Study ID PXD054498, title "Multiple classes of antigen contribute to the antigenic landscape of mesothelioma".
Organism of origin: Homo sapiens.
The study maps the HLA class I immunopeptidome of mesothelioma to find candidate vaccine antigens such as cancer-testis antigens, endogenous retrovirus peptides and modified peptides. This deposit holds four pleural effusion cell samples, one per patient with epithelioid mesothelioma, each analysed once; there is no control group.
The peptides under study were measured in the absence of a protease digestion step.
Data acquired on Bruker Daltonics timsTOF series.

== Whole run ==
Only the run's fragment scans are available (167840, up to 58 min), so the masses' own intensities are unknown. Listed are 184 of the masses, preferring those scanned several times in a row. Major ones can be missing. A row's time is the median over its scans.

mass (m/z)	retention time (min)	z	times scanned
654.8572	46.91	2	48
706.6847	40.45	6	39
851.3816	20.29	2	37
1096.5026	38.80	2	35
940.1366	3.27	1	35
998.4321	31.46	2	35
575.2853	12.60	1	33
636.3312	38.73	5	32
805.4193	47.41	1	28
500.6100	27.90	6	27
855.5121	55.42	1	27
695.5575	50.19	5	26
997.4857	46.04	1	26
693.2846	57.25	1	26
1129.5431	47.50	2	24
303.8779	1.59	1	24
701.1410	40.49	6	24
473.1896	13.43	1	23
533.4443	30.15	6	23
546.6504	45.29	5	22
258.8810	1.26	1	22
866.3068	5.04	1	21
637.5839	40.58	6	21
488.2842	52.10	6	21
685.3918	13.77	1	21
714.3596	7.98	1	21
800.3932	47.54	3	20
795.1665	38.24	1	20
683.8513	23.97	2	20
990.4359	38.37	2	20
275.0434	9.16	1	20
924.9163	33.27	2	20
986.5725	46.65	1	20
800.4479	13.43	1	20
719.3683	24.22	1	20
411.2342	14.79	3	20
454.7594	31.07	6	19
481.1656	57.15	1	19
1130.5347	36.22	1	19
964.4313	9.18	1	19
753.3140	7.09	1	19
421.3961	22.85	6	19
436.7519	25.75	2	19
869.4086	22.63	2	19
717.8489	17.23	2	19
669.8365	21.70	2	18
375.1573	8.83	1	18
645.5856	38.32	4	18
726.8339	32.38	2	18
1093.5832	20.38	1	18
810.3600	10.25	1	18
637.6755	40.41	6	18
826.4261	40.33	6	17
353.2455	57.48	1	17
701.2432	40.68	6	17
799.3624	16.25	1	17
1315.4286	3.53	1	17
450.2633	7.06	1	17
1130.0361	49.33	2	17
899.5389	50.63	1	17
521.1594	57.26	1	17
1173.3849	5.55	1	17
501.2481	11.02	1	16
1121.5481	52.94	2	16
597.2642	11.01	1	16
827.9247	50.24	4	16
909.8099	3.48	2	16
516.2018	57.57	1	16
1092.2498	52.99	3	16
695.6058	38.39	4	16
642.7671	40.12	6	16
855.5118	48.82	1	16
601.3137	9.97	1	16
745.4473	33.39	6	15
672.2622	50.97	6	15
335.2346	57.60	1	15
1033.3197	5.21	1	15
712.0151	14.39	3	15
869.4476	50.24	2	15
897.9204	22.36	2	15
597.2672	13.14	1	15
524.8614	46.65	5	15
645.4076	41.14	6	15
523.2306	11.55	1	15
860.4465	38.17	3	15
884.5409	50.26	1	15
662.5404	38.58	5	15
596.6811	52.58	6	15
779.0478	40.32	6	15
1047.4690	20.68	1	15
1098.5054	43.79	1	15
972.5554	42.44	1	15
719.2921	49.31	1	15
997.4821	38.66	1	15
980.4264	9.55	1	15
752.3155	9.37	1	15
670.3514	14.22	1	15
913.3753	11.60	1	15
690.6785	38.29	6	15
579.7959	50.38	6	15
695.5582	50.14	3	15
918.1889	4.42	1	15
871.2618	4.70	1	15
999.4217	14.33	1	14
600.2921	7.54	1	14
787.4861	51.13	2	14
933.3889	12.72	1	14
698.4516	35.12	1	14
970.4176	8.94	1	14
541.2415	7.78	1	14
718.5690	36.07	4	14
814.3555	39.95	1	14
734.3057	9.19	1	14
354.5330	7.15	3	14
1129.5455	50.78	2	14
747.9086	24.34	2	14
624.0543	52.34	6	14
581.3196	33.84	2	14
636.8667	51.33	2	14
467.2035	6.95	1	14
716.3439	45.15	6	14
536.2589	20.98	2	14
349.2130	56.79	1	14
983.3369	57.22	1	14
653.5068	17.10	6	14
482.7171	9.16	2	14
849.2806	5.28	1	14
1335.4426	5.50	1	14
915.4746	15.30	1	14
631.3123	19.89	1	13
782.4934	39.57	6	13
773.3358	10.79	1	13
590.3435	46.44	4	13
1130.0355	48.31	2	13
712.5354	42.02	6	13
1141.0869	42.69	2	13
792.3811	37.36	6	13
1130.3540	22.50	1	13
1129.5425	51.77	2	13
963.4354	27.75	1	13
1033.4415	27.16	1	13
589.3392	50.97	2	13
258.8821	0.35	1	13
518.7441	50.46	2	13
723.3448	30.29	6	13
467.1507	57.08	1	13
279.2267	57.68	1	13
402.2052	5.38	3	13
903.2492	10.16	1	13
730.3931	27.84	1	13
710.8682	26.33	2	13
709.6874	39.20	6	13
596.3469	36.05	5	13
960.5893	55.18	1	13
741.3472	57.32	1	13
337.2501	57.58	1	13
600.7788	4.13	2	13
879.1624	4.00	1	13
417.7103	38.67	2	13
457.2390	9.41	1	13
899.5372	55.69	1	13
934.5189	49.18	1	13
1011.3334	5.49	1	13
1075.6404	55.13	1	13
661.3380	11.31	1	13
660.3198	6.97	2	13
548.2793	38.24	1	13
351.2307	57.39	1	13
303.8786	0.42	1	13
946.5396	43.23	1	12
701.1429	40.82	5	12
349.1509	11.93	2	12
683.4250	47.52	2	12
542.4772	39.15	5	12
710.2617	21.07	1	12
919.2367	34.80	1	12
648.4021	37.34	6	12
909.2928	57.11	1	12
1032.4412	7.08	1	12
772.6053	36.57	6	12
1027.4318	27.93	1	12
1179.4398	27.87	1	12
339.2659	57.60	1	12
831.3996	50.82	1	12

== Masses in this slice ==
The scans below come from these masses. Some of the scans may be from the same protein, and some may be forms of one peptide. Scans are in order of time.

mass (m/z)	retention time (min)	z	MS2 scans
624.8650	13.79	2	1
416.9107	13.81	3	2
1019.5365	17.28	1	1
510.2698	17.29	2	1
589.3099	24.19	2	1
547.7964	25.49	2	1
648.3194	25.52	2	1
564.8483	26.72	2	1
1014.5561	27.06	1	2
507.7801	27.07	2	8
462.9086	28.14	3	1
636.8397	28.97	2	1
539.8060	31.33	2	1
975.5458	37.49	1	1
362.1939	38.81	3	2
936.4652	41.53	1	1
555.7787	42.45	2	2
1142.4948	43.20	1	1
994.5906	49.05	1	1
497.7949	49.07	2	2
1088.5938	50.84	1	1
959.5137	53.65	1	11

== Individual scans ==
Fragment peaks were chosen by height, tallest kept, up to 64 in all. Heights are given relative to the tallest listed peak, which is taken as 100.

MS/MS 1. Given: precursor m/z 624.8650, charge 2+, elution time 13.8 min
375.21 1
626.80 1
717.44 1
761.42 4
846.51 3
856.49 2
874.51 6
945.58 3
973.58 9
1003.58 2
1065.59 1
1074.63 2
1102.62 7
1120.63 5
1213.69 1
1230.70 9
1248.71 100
Candidates, best first:
1. EVFRTKIVEK 99%
Source protein: Ras GTPase-activating protein 3 (RASA3, Q14644)
Interpreted peaks:
717.44,y6
761.42,b6
874.51,b7
973.58,b8
1102.62,b9
856.49,b7-H2O
846.51,a7
945.58,a8
1074.63,a9
1248.71,precursor

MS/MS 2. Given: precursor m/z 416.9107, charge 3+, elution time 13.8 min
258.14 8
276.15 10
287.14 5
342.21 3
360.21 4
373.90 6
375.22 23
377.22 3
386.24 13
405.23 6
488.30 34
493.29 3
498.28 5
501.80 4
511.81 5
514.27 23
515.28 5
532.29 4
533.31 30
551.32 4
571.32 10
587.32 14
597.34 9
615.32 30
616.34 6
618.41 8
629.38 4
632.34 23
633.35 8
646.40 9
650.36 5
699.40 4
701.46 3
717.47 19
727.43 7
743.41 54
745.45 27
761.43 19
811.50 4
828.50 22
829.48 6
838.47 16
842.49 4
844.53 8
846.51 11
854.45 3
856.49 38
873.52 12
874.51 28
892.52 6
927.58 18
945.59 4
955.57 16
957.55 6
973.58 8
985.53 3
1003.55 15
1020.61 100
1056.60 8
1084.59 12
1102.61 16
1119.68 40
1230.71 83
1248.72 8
Same neutral mass as scan 1, in a different charge state and at about the same time. The peaks in common include scan 1's b6, b7, b8 and b9.
Candidates, best first:
1. EVFRTKIVEK 99%
Source protein: Ras GTPase-activating protein 3 (RASA3, Q14644)
Interpreted peaks:
276.15,y2
375.22,y3
488.30,y4
1020.61,y8
1119.68,y9
373.90,y9+++
532.29,b4
761.43,b6
874.51,b7
973.58,b8
1102.61,b9
258.14,y2-H2O
501.80,y8-H2O++
514.27,b4-H2O
615.32,b5-H2O
743.41,b6-H2O
856.49,b7-H2O
955.57,b8-H2O
1084.59,b9-H2O
846.51,a7
945.59,a8
1248.72,precursor
386.24,internal RTK
533.31,internal FRTK

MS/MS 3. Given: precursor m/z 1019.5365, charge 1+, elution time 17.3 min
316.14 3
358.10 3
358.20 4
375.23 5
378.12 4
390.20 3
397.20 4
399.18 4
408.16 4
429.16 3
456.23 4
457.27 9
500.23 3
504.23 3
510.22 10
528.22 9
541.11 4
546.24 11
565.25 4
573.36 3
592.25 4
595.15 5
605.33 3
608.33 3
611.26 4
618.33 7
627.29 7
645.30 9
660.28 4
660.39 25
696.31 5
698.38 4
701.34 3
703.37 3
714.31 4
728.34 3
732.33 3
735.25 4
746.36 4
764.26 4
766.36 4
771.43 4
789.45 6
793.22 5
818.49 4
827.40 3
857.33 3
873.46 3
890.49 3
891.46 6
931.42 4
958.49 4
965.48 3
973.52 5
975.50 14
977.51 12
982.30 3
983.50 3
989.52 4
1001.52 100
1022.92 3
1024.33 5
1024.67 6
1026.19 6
Candidates, best first:
1. ETESVVSLR 99%
Source protein: Segment polarity protein dishevelled homolog DVL-2 (DVL2, O14641)
Interpreted peaks:
375.23,y3
573.36,y5
660.39,y6
789.45,y7
890.49,y8
546.24,b5
645.30,b6
732.33,b7
457.27,y4-NH3
771.43,y7-H2O
873.46,y8-NH3
429.16,b4-H2O
528.22,b5-H2O
627.29,b6-H2O
714.31,b7-H2O
827.40,b8-H2O
1001.52,precursor-H2O
316.14,internal ESV

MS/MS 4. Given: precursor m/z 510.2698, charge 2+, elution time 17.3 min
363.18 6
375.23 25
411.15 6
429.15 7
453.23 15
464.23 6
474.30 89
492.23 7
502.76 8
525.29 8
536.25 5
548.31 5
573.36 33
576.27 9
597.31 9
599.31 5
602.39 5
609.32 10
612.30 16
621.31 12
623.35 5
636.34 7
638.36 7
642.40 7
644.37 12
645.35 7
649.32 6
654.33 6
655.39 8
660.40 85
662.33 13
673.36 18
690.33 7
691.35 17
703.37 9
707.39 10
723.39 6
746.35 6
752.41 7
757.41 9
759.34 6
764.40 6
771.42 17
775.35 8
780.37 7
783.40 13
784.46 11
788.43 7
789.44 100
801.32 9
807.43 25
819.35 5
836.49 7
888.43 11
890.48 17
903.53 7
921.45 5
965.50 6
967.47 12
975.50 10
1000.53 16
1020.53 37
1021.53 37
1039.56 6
The same neutral mass as scan 3, at another charge and at about the same time. Shared peaks include scan 3's y3, y5, y6, y7 and y8.
Candidates, best first:
1. ETESVVSLR 99%
Source protein: Segment polarity protein dishevelled homolog DVL-2 (DVL2, O14641)
Interpreted peaks:
375.23,y3
474.30,y4
573.36,y5
660.40,y6
789.44,y7
890.48,y8
642.40,y6-H2O
771.42,y7-H2O
429.15,b4-H2O

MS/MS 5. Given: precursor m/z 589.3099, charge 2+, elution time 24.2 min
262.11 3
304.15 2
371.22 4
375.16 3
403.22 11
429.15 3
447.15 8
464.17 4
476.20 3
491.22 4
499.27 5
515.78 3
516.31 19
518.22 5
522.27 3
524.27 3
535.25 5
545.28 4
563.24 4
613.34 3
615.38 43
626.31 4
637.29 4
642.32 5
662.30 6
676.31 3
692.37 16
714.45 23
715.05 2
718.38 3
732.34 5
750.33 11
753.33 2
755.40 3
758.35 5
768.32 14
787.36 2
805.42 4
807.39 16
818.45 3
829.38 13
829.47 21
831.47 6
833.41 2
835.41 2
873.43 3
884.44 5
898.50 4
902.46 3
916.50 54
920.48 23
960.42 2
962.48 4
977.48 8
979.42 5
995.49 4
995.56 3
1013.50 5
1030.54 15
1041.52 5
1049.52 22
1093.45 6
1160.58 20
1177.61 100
Candidates, best first:
1. FNSDVVIVER 99%
Source protein: Chromatin assembly factor 1 subunit A (CHAF1A, Q13111)
Interpreted peaks:
403.22,y3
516.31,y4
615.38,y5
714.45,y6
829.47,y7
916.50,y8
1030.54,y9
515.78,y9++
262.11,b2
464.17,b4
563.24,b5
662.30,b6
499.27,y4-NH3
898.50,y8-H2O
1013.50,y9-NH3
447.15,b4-NH3
758.35,b7-NH3
535.25,a5
1177.61,precursor

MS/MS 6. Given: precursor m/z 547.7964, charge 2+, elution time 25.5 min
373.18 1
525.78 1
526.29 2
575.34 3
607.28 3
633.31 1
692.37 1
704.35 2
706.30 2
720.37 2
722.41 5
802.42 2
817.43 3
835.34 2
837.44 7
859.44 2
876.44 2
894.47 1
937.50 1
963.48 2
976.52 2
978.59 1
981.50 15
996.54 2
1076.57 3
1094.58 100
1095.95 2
Candidates, best first:
1. TRDFSIRSL 99%
Source protein: Signal transducer and activator of transcription 5B (STAT5B, P51692) (or a close relative)
Interpreted peaks:
575.34,y5
722.41,y6
837.44,y7
373.18,b3
607.28,b5
720.37,b6
876.44,b7
963.48,b8
976.52,y8-NH3
859.44,b7-NH3
692.37,a6
1094.58,precursor

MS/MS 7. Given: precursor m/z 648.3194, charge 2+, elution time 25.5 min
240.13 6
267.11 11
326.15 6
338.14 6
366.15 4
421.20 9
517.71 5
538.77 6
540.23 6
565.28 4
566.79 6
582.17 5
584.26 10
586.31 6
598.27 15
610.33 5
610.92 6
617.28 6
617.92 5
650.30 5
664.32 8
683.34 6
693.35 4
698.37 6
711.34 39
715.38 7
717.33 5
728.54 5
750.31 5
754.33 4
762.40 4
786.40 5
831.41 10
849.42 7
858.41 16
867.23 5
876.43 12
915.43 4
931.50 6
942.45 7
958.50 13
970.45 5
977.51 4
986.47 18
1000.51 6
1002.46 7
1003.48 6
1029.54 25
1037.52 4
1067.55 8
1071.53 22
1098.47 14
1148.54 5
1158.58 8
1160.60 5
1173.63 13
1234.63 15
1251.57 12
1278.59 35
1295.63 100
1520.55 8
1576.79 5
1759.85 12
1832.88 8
Candidates, best first:
1. HEAPYLFQKY 99%
Source protein: Beta-citrylglutamate synthase B (RIMKLB, Q9ULI2)
Interpreted peaks:
698.37,y5
958.50,y7
1029.54,y8
1158.58,y9
267.11,b2
338.14,b3
598.27,b5
711.34,b6
858.41,b7
986.47,b8
421.20,y3-NH3
683.34,a6
1295.63,precursor

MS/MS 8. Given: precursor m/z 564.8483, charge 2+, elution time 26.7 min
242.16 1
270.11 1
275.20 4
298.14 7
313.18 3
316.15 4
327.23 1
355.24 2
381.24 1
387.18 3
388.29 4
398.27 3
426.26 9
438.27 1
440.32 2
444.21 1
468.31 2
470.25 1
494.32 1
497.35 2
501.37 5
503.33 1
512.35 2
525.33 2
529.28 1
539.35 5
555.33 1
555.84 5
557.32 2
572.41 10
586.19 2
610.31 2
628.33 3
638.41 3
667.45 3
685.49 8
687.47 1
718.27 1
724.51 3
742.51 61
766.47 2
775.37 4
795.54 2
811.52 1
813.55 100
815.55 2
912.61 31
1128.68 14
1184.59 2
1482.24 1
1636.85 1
Candidates, best first:
1. DTVAGLALIKK 99%
Source protein: Nicotinamide phosphoribosyltransferase (NAMPT, P43490)
Interpreted peaks:
275.20,y2
388.29,y3
501.37,y4
572.41,y5
685.49,y6
742.51,y7
813.55,y8
912.61,y9
316.15,b3
387.18,b4
444.21,b5
628.33,b7
298.14,b3-H2O
610.31,b7-H2O
555.84,precursor-H2O++
1128.68,precursor
313.18,internal AGLA

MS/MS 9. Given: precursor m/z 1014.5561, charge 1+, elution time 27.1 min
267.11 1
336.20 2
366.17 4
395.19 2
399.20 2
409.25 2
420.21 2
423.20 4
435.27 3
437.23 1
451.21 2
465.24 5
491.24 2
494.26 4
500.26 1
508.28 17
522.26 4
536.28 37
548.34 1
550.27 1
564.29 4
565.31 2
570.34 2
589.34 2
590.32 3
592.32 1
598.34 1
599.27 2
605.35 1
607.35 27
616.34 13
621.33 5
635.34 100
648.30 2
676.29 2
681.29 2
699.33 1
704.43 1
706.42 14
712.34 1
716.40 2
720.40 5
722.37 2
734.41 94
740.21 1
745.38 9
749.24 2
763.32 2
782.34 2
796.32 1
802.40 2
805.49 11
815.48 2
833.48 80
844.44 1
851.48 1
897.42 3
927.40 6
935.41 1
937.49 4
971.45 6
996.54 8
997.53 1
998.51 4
Candidates, best first:
1. IGVEHVVVY 99%
Source protein: Elongation factor Tu, mitochondrial (TUFM, P49411)
Interpreted peaks:
616.34,y5
745.38,y6
844.44,y7
536.28,b5
635.34,b6
734.41,b7
833.48,b8
716.40,b7-H2O
815.48,b8-H2O
508.28,a5
607.35,a6
706.42,a7
805.49,a8
996.54,precursor-H2O
997.53,precursor-NH3
267.11,internal EH
336.20,internal HVV
366.17,internal VEH
423.20,internal GVEH
435.27,internal HVVV
465.24,internal VEHV

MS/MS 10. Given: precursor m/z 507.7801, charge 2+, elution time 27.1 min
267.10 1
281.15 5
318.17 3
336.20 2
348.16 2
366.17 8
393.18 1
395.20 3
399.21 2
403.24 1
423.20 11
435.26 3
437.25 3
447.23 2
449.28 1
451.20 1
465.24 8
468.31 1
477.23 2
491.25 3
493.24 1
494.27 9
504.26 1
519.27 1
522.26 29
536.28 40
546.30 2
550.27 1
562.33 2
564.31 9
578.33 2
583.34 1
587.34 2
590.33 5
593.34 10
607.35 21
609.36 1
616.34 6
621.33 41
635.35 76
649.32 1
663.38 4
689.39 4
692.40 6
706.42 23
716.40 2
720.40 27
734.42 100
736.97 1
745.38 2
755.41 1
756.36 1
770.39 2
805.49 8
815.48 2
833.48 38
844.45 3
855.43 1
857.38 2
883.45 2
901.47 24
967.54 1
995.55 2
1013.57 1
Same neutral mass as scan 9, in a different charge state and at about the same time. Recurring here: scan 9's b5, b6, b7, b8, y5, y6 and y7.
Candidates, best first:
1. IGVEHVVVY 99%
Source protein: Elongation factor Tu, mitochondrial (TUFM, P49411)
Interpreted peaks:
281.15,y2
616.34,y5
745.38,y6
844.45,y7
901.47,y8
399.21,b4
536.28,b5
635.35,b6
318.17,b6++
734.42,b7
833.48,b8
883.45,y8-H2O
716.40,b7-H2O
815.48,b8-H2O
607.35,a6
706.42,a7
805.49,a8
267.10,internal EH
336.20,internal HVV
348.16,internal VEH-H2O
366.17,internal VEH
423.20,internal GVEH
435.26,internal HVVV
465.24,internal VEHV

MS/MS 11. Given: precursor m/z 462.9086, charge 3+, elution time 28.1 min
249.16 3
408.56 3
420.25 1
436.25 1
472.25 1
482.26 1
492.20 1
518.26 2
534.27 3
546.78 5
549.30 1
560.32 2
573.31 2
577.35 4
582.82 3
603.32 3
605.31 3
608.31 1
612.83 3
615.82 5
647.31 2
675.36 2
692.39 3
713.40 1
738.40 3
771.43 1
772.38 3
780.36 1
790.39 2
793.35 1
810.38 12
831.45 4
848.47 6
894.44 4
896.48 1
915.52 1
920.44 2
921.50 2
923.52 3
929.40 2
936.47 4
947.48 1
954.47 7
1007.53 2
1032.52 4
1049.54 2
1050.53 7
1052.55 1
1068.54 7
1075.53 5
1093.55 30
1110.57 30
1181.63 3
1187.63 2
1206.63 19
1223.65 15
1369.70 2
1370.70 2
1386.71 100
Candidates, best first:
1. YIFDRDVFRR 99%
Source protein: Ras GTPase-activating protein 3 (RASA3, Q14644)
Interpreted peaks:
577.35,y4
692.39,y5
848.47,y6
482.26,y7++
1110.57,y8
1223.65,y9
408.56,y9+++
810.38,b6
560.32,y4-NH3
675.36,y5-NH3
831.45,y6-NH3
1093.55,y8-NH3
546.78,y8-H2O++
1206.63,y9-NH3
603.32,y9-H2O++
793.35,b6-NH3
249.16,a2
1386.71,precursor

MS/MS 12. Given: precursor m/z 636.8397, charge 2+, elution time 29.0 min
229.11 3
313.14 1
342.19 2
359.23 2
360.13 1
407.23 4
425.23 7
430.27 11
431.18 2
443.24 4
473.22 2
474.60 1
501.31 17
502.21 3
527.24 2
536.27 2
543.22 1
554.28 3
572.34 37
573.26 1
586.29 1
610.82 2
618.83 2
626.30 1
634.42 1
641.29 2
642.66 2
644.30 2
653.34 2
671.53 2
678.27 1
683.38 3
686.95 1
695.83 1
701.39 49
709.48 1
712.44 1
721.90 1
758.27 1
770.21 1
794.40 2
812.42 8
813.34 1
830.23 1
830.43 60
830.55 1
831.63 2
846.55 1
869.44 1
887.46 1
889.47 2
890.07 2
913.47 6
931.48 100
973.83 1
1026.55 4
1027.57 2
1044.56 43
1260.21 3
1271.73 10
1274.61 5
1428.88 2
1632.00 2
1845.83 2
Candidates, best first:
1. EVITEEAAAALR 99%
Source protein: Probable E3 ubiquitin-protein ligase HECTD4 (HECTD4, Q9Y4D8)
Interpreted peaks:
359.23,y3
430.27,y4
501.31,y5
572.34,y6
701.39,y7
830.43,y8
931.48,y9
1044.56,y10
229.11,b2
342.19,b3
443.24,b4
683.38,y7-H2O
812.42,y8-H2O
913.47,y9-H2O
1026.55,y10-H2O
1027.57,y10-NH3
425.23,b4-H2O
554.28,b5-H2O
360.13,internal TEE
473.22,internal ITEE

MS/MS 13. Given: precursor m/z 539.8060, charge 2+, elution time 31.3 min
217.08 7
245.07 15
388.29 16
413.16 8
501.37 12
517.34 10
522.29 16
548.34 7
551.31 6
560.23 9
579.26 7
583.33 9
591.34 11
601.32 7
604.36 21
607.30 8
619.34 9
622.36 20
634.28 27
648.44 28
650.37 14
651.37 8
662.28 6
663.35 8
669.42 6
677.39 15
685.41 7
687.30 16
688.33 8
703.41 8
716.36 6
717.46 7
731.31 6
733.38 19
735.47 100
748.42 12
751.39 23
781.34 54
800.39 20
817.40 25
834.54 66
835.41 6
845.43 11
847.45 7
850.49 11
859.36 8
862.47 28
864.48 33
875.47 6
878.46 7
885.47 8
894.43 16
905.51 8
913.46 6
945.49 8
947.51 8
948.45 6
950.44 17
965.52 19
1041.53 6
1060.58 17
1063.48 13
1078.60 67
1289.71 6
Candidates, best first:
1. DEVSFIKKL 99%
Source protein: U11/U12 small nuclear ribonucleoprotein 25 kDa protein (SNRNP25, Q9BV90)
Interpreted peaks:
388.29,y3
501.37,y4
648.44,y5
735.47,y6
834.54,y7
245.07,b2
947.51,b8
717.46,y6-H2O
413.16,b4-H2O
560.23,b5-H2O
217.08,a2
1078.60,precursor
517.34,internal FIKK
Likely co-fragmented peptide: SENAERILF (2+), giving y5 677.39, b6 687.30, y6 748.42, b7 800.39, y7 862.47, b8 913.46

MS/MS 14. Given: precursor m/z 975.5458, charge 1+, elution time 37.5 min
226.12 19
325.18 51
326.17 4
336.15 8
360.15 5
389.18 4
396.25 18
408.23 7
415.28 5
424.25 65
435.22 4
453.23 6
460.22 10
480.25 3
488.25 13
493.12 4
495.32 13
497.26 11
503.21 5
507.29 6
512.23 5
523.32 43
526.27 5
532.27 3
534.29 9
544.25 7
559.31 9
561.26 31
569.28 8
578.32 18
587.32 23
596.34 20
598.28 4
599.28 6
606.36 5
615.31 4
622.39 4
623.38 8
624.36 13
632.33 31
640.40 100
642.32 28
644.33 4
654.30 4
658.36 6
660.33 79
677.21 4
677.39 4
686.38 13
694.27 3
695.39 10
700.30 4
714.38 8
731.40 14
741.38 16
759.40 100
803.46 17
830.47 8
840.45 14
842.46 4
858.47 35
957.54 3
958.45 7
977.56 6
Candidates, best first:
1. TAYPQVVVV 99%
Source protein: Beta-citrylglutamate synthase B (RIMKLB, Q9ULI2)
Interpreted peaks:
415.28,y4
640.40,y6
803.46,y7
336.15,b3
561.26,b5
660.33,b6
759.40,b7
858.47,b8
623.38,y6-NH3
642.32,b6-H2O
741.38,b7-H2O
840.45,b8-H2O
632.33,a6
731.40,a7
830.47,a8
957.54,precursor-H2O
226.12,internal PQ
325.18,internal PQV
389.18,internal YPQ
424.25,internal PQVV
488.25,internal YPQV
523.32,internal PQVVV

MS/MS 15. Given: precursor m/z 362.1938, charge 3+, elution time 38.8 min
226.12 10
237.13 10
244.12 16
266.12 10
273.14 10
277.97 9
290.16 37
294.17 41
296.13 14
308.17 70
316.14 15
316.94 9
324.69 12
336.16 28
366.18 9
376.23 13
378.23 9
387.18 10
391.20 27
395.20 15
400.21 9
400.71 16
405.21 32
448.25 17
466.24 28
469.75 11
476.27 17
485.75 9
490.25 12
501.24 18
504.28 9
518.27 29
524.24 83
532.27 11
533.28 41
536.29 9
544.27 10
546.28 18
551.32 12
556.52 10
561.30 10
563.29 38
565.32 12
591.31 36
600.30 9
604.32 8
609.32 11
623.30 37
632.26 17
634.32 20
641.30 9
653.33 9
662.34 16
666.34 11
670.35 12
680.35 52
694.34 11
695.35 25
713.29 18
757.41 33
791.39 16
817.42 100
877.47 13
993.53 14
Candidates, best first: unassigned
Some peaks fit a peptide that may have been co-isolated: PAVHASLDKF (3+), giving b5 476.27, b6 563.29, y5 609.32, y6 680.35, y7 817.42

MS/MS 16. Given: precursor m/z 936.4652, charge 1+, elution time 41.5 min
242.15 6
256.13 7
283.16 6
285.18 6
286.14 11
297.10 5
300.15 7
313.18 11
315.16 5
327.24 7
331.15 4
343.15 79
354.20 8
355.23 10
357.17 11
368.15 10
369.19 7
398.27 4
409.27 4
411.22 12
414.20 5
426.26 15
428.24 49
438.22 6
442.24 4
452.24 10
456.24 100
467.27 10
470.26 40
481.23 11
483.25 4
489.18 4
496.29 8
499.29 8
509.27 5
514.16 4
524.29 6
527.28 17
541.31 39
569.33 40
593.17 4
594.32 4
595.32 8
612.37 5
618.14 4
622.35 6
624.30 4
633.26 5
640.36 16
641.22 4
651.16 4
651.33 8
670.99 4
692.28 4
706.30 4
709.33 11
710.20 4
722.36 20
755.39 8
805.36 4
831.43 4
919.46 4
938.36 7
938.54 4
Candidates, best first:
1. DVAGIIADY 99%
Source protein: Beta-citrylglutamate synthase B (RIMKLB, Q9ULI2)
Interpreted peaks:
297.10,y2
368.15,y3
481.23,y4
594.32,y5
651.33,y6
722.36,y7
286.14,b3
343.15,b4
456.24,b5
569.33,b6
640.36,b7
755.39,b8
438.22,b5-H2O
622.35,b7-H2O
315.16,a4
428.24,a5
612.37,a7
919.46,precursor-NH3
242.15,internal AGI
355.23,internal AGII

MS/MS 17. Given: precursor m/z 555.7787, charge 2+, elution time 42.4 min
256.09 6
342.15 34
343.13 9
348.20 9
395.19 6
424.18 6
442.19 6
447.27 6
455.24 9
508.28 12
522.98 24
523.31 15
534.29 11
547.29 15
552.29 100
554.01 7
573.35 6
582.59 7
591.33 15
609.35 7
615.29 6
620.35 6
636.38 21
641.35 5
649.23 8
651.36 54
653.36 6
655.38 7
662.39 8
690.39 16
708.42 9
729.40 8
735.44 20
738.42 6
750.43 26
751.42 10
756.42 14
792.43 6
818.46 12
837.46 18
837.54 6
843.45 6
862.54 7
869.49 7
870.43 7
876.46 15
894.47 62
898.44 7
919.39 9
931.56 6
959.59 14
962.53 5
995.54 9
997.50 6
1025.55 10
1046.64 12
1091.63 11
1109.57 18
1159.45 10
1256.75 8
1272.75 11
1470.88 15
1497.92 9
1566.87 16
Candidates, best first:
1. DTGSVVPLHW 99%
Source protein: Transmembrane protein 14C (TMEM14C, Q9P0S9)
Interpreted peaks:
342.15,y2
455.24,y3
552.29,y4
651.36,y5
750.43,y6
837.46,y7
894.47,y8
995.54,y9
876.46,y8-H2O
256.09,b3-H2O
343.13,b4-H2O
442.19,b5-H2O
348.20,internal PLH
447.27,internal VPLH
751.42,y6 13C

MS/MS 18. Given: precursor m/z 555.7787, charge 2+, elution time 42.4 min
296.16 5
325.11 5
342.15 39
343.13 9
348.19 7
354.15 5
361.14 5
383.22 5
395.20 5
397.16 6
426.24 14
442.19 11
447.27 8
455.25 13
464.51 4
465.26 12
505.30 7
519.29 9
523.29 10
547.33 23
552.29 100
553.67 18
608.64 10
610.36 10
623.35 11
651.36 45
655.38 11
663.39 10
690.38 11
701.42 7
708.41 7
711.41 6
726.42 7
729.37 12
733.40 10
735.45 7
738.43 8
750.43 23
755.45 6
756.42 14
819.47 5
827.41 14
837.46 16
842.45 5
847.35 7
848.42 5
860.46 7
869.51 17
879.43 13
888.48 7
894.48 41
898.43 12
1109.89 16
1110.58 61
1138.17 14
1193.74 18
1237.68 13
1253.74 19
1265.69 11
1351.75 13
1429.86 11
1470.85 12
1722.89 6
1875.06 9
The same precursor as scan 17 and at about the same time. Shared peaks include that scan's y2, y4, y5, y6, y7 and y8.
Candidates, best first:
1. DTGSVVPLHW 99%
Source protein: Transmembrane protein 14C (TMEM14C, Q9P0S9)
Interpreted peaks:
342.15,y2
552.29,y4
651.36,y5
750.43,y6
837.46,y7
894.48,y8
361.14,b4
819.47,y7-H2O
343.13,b4-H2O
442.19,b5-H2O
888.48,b9-H2O
447.27,internal VPLH

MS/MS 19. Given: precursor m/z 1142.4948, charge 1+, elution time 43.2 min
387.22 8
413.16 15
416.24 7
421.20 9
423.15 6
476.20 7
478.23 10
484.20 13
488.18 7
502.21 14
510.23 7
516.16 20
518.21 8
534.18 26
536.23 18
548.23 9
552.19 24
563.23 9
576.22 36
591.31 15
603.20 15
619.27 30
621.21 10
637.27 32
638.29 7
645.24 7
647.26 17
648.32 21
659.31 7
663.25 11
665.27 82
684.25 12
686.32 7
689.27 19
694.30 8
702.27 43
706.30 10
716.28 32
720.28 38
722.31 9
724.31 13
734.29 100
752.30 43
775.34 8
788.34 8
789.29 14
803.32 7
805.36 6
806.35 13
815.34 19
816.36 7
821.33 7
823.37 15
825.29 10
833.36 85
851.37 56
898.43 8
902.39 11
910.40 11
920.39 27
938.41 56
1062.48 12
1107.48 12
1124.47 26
Candidates, best first:
1. EDYSGLSVSW 99%
Source protein: Signal transducer and activator of transcription 5B (STAT5B, P51692) (or a close relative)
Interpreted peaks:
478.23,y4
591.31,y5
648.32,y6
898.43,y8
552.19,b5
665.27,b6
752.30,b7
851.37,b8
938.41,b9
534.18,b5-H2O
647.26,b6-H2O
734.29,b7-H2O
833.36,b8-H2O
920.39,b9-H2O
637.27,a6
724.31,a7
823.37,a8
910.40,a9
1124.47,precursor-H2O
387.22,internal LSVS
421.20,internal YSGL
423.15,internal DYSG

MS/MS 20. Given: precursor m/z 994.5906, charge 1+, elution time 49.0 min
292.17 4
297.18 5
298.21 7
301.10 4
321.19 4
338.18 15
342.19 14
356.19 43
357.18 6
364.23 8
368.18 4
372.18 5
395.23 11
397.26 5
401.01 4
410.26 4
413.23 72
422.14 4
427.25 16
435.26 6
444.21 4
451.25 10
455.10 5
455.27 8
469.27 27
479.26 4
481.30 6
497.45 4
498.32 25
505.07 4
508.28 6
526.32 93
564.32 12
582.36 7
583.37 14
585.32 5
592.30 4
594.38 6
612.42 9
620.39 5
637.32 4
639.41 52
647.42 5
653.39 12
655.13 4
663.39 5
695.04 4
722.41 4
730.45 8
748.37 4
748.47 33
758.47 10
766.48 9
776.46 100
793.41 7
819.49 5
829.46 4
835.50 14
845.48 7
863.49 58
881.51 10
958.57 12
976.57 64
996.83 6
Candidates, best first:
1. EVIALLHSL 99%
Source protein: Probable E3 ubiquitin-protein ligase HECTD4 (HECTD4, Q9Y4D8)
Interpreted peaks:
356.19,y3
469.27,y4
582.36,y5
653.39,y6
766.48,y7
342.19,b3
413.23,b4
526.32,b5
639.41,b6
776.46,b7
863.49,b8
338.18,y3-H2O
748.47,y7-H2O
395.23,b4-H2O
845.48,b8-H2O
498.32,a5
835.50,a8
976.57,precursor-H2O
298.21,internal IAL
364.23,internal LLH
435.26,internal ALLH

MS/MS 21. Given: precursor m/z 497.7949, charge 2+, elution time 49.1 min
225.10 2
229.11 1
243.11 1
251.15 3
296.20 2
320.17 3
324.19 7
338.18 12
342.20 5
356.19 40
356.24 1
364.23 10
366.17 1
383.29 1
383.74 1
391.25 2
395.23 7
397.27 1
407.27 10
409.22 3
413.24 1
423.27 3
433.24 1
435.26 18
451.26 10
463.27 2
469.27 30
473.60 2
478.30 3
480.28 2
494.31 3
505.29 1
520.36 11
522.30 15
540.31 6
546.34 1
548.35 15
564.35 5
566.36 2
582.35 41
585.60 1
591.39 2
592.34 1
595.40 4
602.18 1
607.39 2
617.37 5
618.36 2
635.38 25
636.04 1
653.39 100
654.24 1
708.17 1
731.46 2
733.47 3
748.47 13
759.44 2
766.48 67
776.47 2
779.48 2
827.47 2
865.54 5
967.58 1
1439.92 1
Same neutral mass as scan 20, in a different charge state and at about the same time. The peaks in common include that scan's b3, b4, b7, y3, y4, y5, y6 and y7.
Candidates, best first:
1. EVIALLHSL 99%
Source protein: Probable E3 ubiquitin-protein ligase HECTD4 (HECTD4, Q9Y4D8)
Interpreted peaks:
356.19,y3
469.27,y4
582.35,y5
653.39,y6
766.48,y7
383.74,y7++
865.54,y8
229.11,b2
342.20,b3
413.24,b4
776.47,b7
338.18,y3-H2O
451.26,y4-H2O
564.35,y5-H2O
635.38,y6-H2O
748.47,y7-H2O
324.19,b3-H2O
395.23,b4-H2O
225.10,internal HS
251.15,internal LH
364.23,internal LLH
435.26,internal ALLH

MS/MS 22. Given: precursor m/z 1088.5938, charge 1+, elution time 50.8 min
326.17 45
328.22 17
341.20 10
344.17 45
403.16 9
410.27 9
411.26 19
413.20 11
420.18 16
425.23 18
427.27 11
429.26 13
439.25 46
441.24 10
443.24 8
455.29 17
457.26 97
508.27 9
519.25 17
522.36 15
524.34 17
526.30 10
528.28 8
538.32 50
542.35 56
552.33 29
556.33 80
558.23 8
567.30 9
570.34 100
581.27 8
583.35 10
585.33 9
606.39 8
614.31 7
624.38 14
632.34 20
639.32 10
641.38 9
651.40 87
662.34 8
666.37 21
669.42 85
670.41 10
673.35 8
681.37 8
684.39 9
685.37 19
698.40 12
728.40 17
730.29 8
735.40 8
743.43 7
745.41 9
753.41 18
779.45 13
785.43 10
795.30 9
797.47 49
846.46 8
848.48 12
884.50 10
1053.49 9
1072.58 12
Candidates, best first:
1. IETILVQSW 99%
Source protein: Nicotinamide phosphoribosyltransferase (NAMPT, P43490)
Interpreted peaks:
420.18,y3
519.25,y4
632.34,y5
745.41,y6
846.46,y7
344.17,b3
457.26,b4
570.34,b5
669.42,b6
797.47,b7
884.50,b8
614.31,y5-H2O
728.40,y6-NH3
439.25,b4-H2O
552.33,b5-H2O
651.40,b6-H2O
779.45,b7-H2O
429.26,a4
542.35,a5
328.22,internal TIL
670.41,b6 13C

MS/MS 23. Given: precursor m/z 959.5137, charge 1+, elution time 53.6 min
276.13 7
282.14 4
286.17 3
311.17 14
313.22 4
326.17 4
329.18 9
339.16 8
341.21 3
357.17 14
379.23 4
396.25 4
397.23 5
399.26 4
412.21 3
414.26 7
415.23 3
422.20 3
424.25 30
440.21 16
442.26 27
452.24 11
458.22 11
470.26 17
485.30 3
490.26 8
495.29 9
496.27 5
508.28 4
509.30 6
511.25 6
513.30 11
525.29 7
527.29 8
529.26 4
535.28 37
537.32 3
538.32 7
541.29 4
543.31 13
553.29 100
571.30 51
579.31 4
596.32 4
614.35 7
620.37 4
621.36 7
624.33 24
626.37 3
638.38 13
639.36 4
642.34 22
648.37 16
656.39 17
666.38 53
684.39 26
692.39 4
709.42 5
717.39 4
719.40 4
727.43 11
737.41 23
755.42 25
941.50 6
Candidates, best first:
1. EIGGITIAW 99%
Source protein: Signal transducer and activator of transcription 5B (STAT5B, P51692) (or a close relative)
Interpreted peaks:
276.13,y2
490.26,y4
717.39,y7
357.17,b4
470.26,b5
571.30,b6
684.39,b7
755.42,b8
642.34,y6-H2O
339.16,b4-H2O
452.24,b5-H2O
553.29,b6-H2O
666.38,b7-H2O
737.41,b8-H2O
329.18,a4
442.26,a5
543.31,a6
656.39,a7
727.43,a8
941.50,precursor-H2O
286.17,internal TIA
341.21,internal IGGI
399.26,internal ITIA

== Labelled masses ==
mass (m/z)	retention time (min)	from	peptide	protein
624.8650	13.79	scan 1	EVFRTKIVEK	RASA3
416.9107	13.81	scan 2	EVFRTKIVEK	RASA3
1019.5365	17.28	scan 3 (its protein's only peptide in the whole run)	ETESVVSLR	DVL2 (rests on one peptide)
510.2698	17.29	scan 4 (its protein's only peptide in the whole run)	ETESVVSLR	DVL2 (rests on one peptide)
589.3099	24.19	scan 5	FNSDVVIVER	CHAF1A
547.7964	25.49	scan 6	TRDFSIRSL	STAT5B (or a close relative)
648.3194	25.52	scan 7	HEAPYLFQKY	RIMKLB
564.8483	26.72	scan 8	DTVAGLALIKK	NAMPT
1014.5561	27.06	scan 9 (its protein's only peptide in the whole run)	IGVEHVVVY	TUFM (rests on one peptide)
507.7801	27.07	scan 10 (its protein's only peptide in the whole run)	IGVEHVVVY	TUFM (rests on one peptide)
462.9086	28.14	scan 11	YIFDRDVFRR	RASA3
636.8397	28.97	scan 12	EVITEEAAAALR	HECTD4
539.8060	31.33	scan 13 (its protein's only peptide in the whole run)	DEVSFIKKL	SNRNP25 (rests on one peptide)
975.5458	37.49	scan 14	TAYPQVVVV	RIMKLB
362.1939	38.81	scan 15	unassigned	-
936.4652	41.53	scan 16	DVAGIIADY	RIMKLB
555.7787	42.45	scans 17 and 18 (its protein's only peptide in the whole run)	DTGSVVPLHW	TMEM14C (rests on one peptide)
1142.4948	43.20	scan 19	EDYSGLSVSW	STAT5B (or a close relative)
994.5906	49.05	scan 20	EVIALLHSL	HECTD4
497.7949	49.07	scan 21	EVIALLHSL	HECTD4
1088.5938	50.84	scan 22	IETILVQSW	NAMPT
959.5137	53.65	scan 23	EIGGITIAW	STAT5B (or a close relative)

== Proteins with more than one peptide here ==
- Scans 1, 2 and 11: 2 peptides of Ras GTPase-activating protein 3 (RASA3, Q14644). These scans cover residues 46-55 and 79-88 of its 834 residues.
- Scans 6, 19 and 23: 3 peptides of Signal transducer and activator of transcription 5B (STAT5B, P51692). These scans cover residues 546-555, 623-631 and 648-656 of its 787 residues. Each could also come from a close relative.
- Scans 7, 14 and 16: 3 peptides of Beta-citrylglutamate synthase B (RIMKLB, Q9ULI2). These scans cover residues 68-76, 186-195 and 294-302 of its 386 residues.
- Scans 8 and 22: 2 peptides of Nicotinamide phosphoribosyltransferase (NAMPT, P43490). These scans cover residues 148-156 and 219-229 of its 491 residues.
- Scans 12, 20 and 21: 2 peptides of Probable E3 ubiquitin-protein ligase HECTD4 (HECTD4, Q9Y4D8). These scans cover residues 1582-1593 and 1664-1672 of its 3996 residues.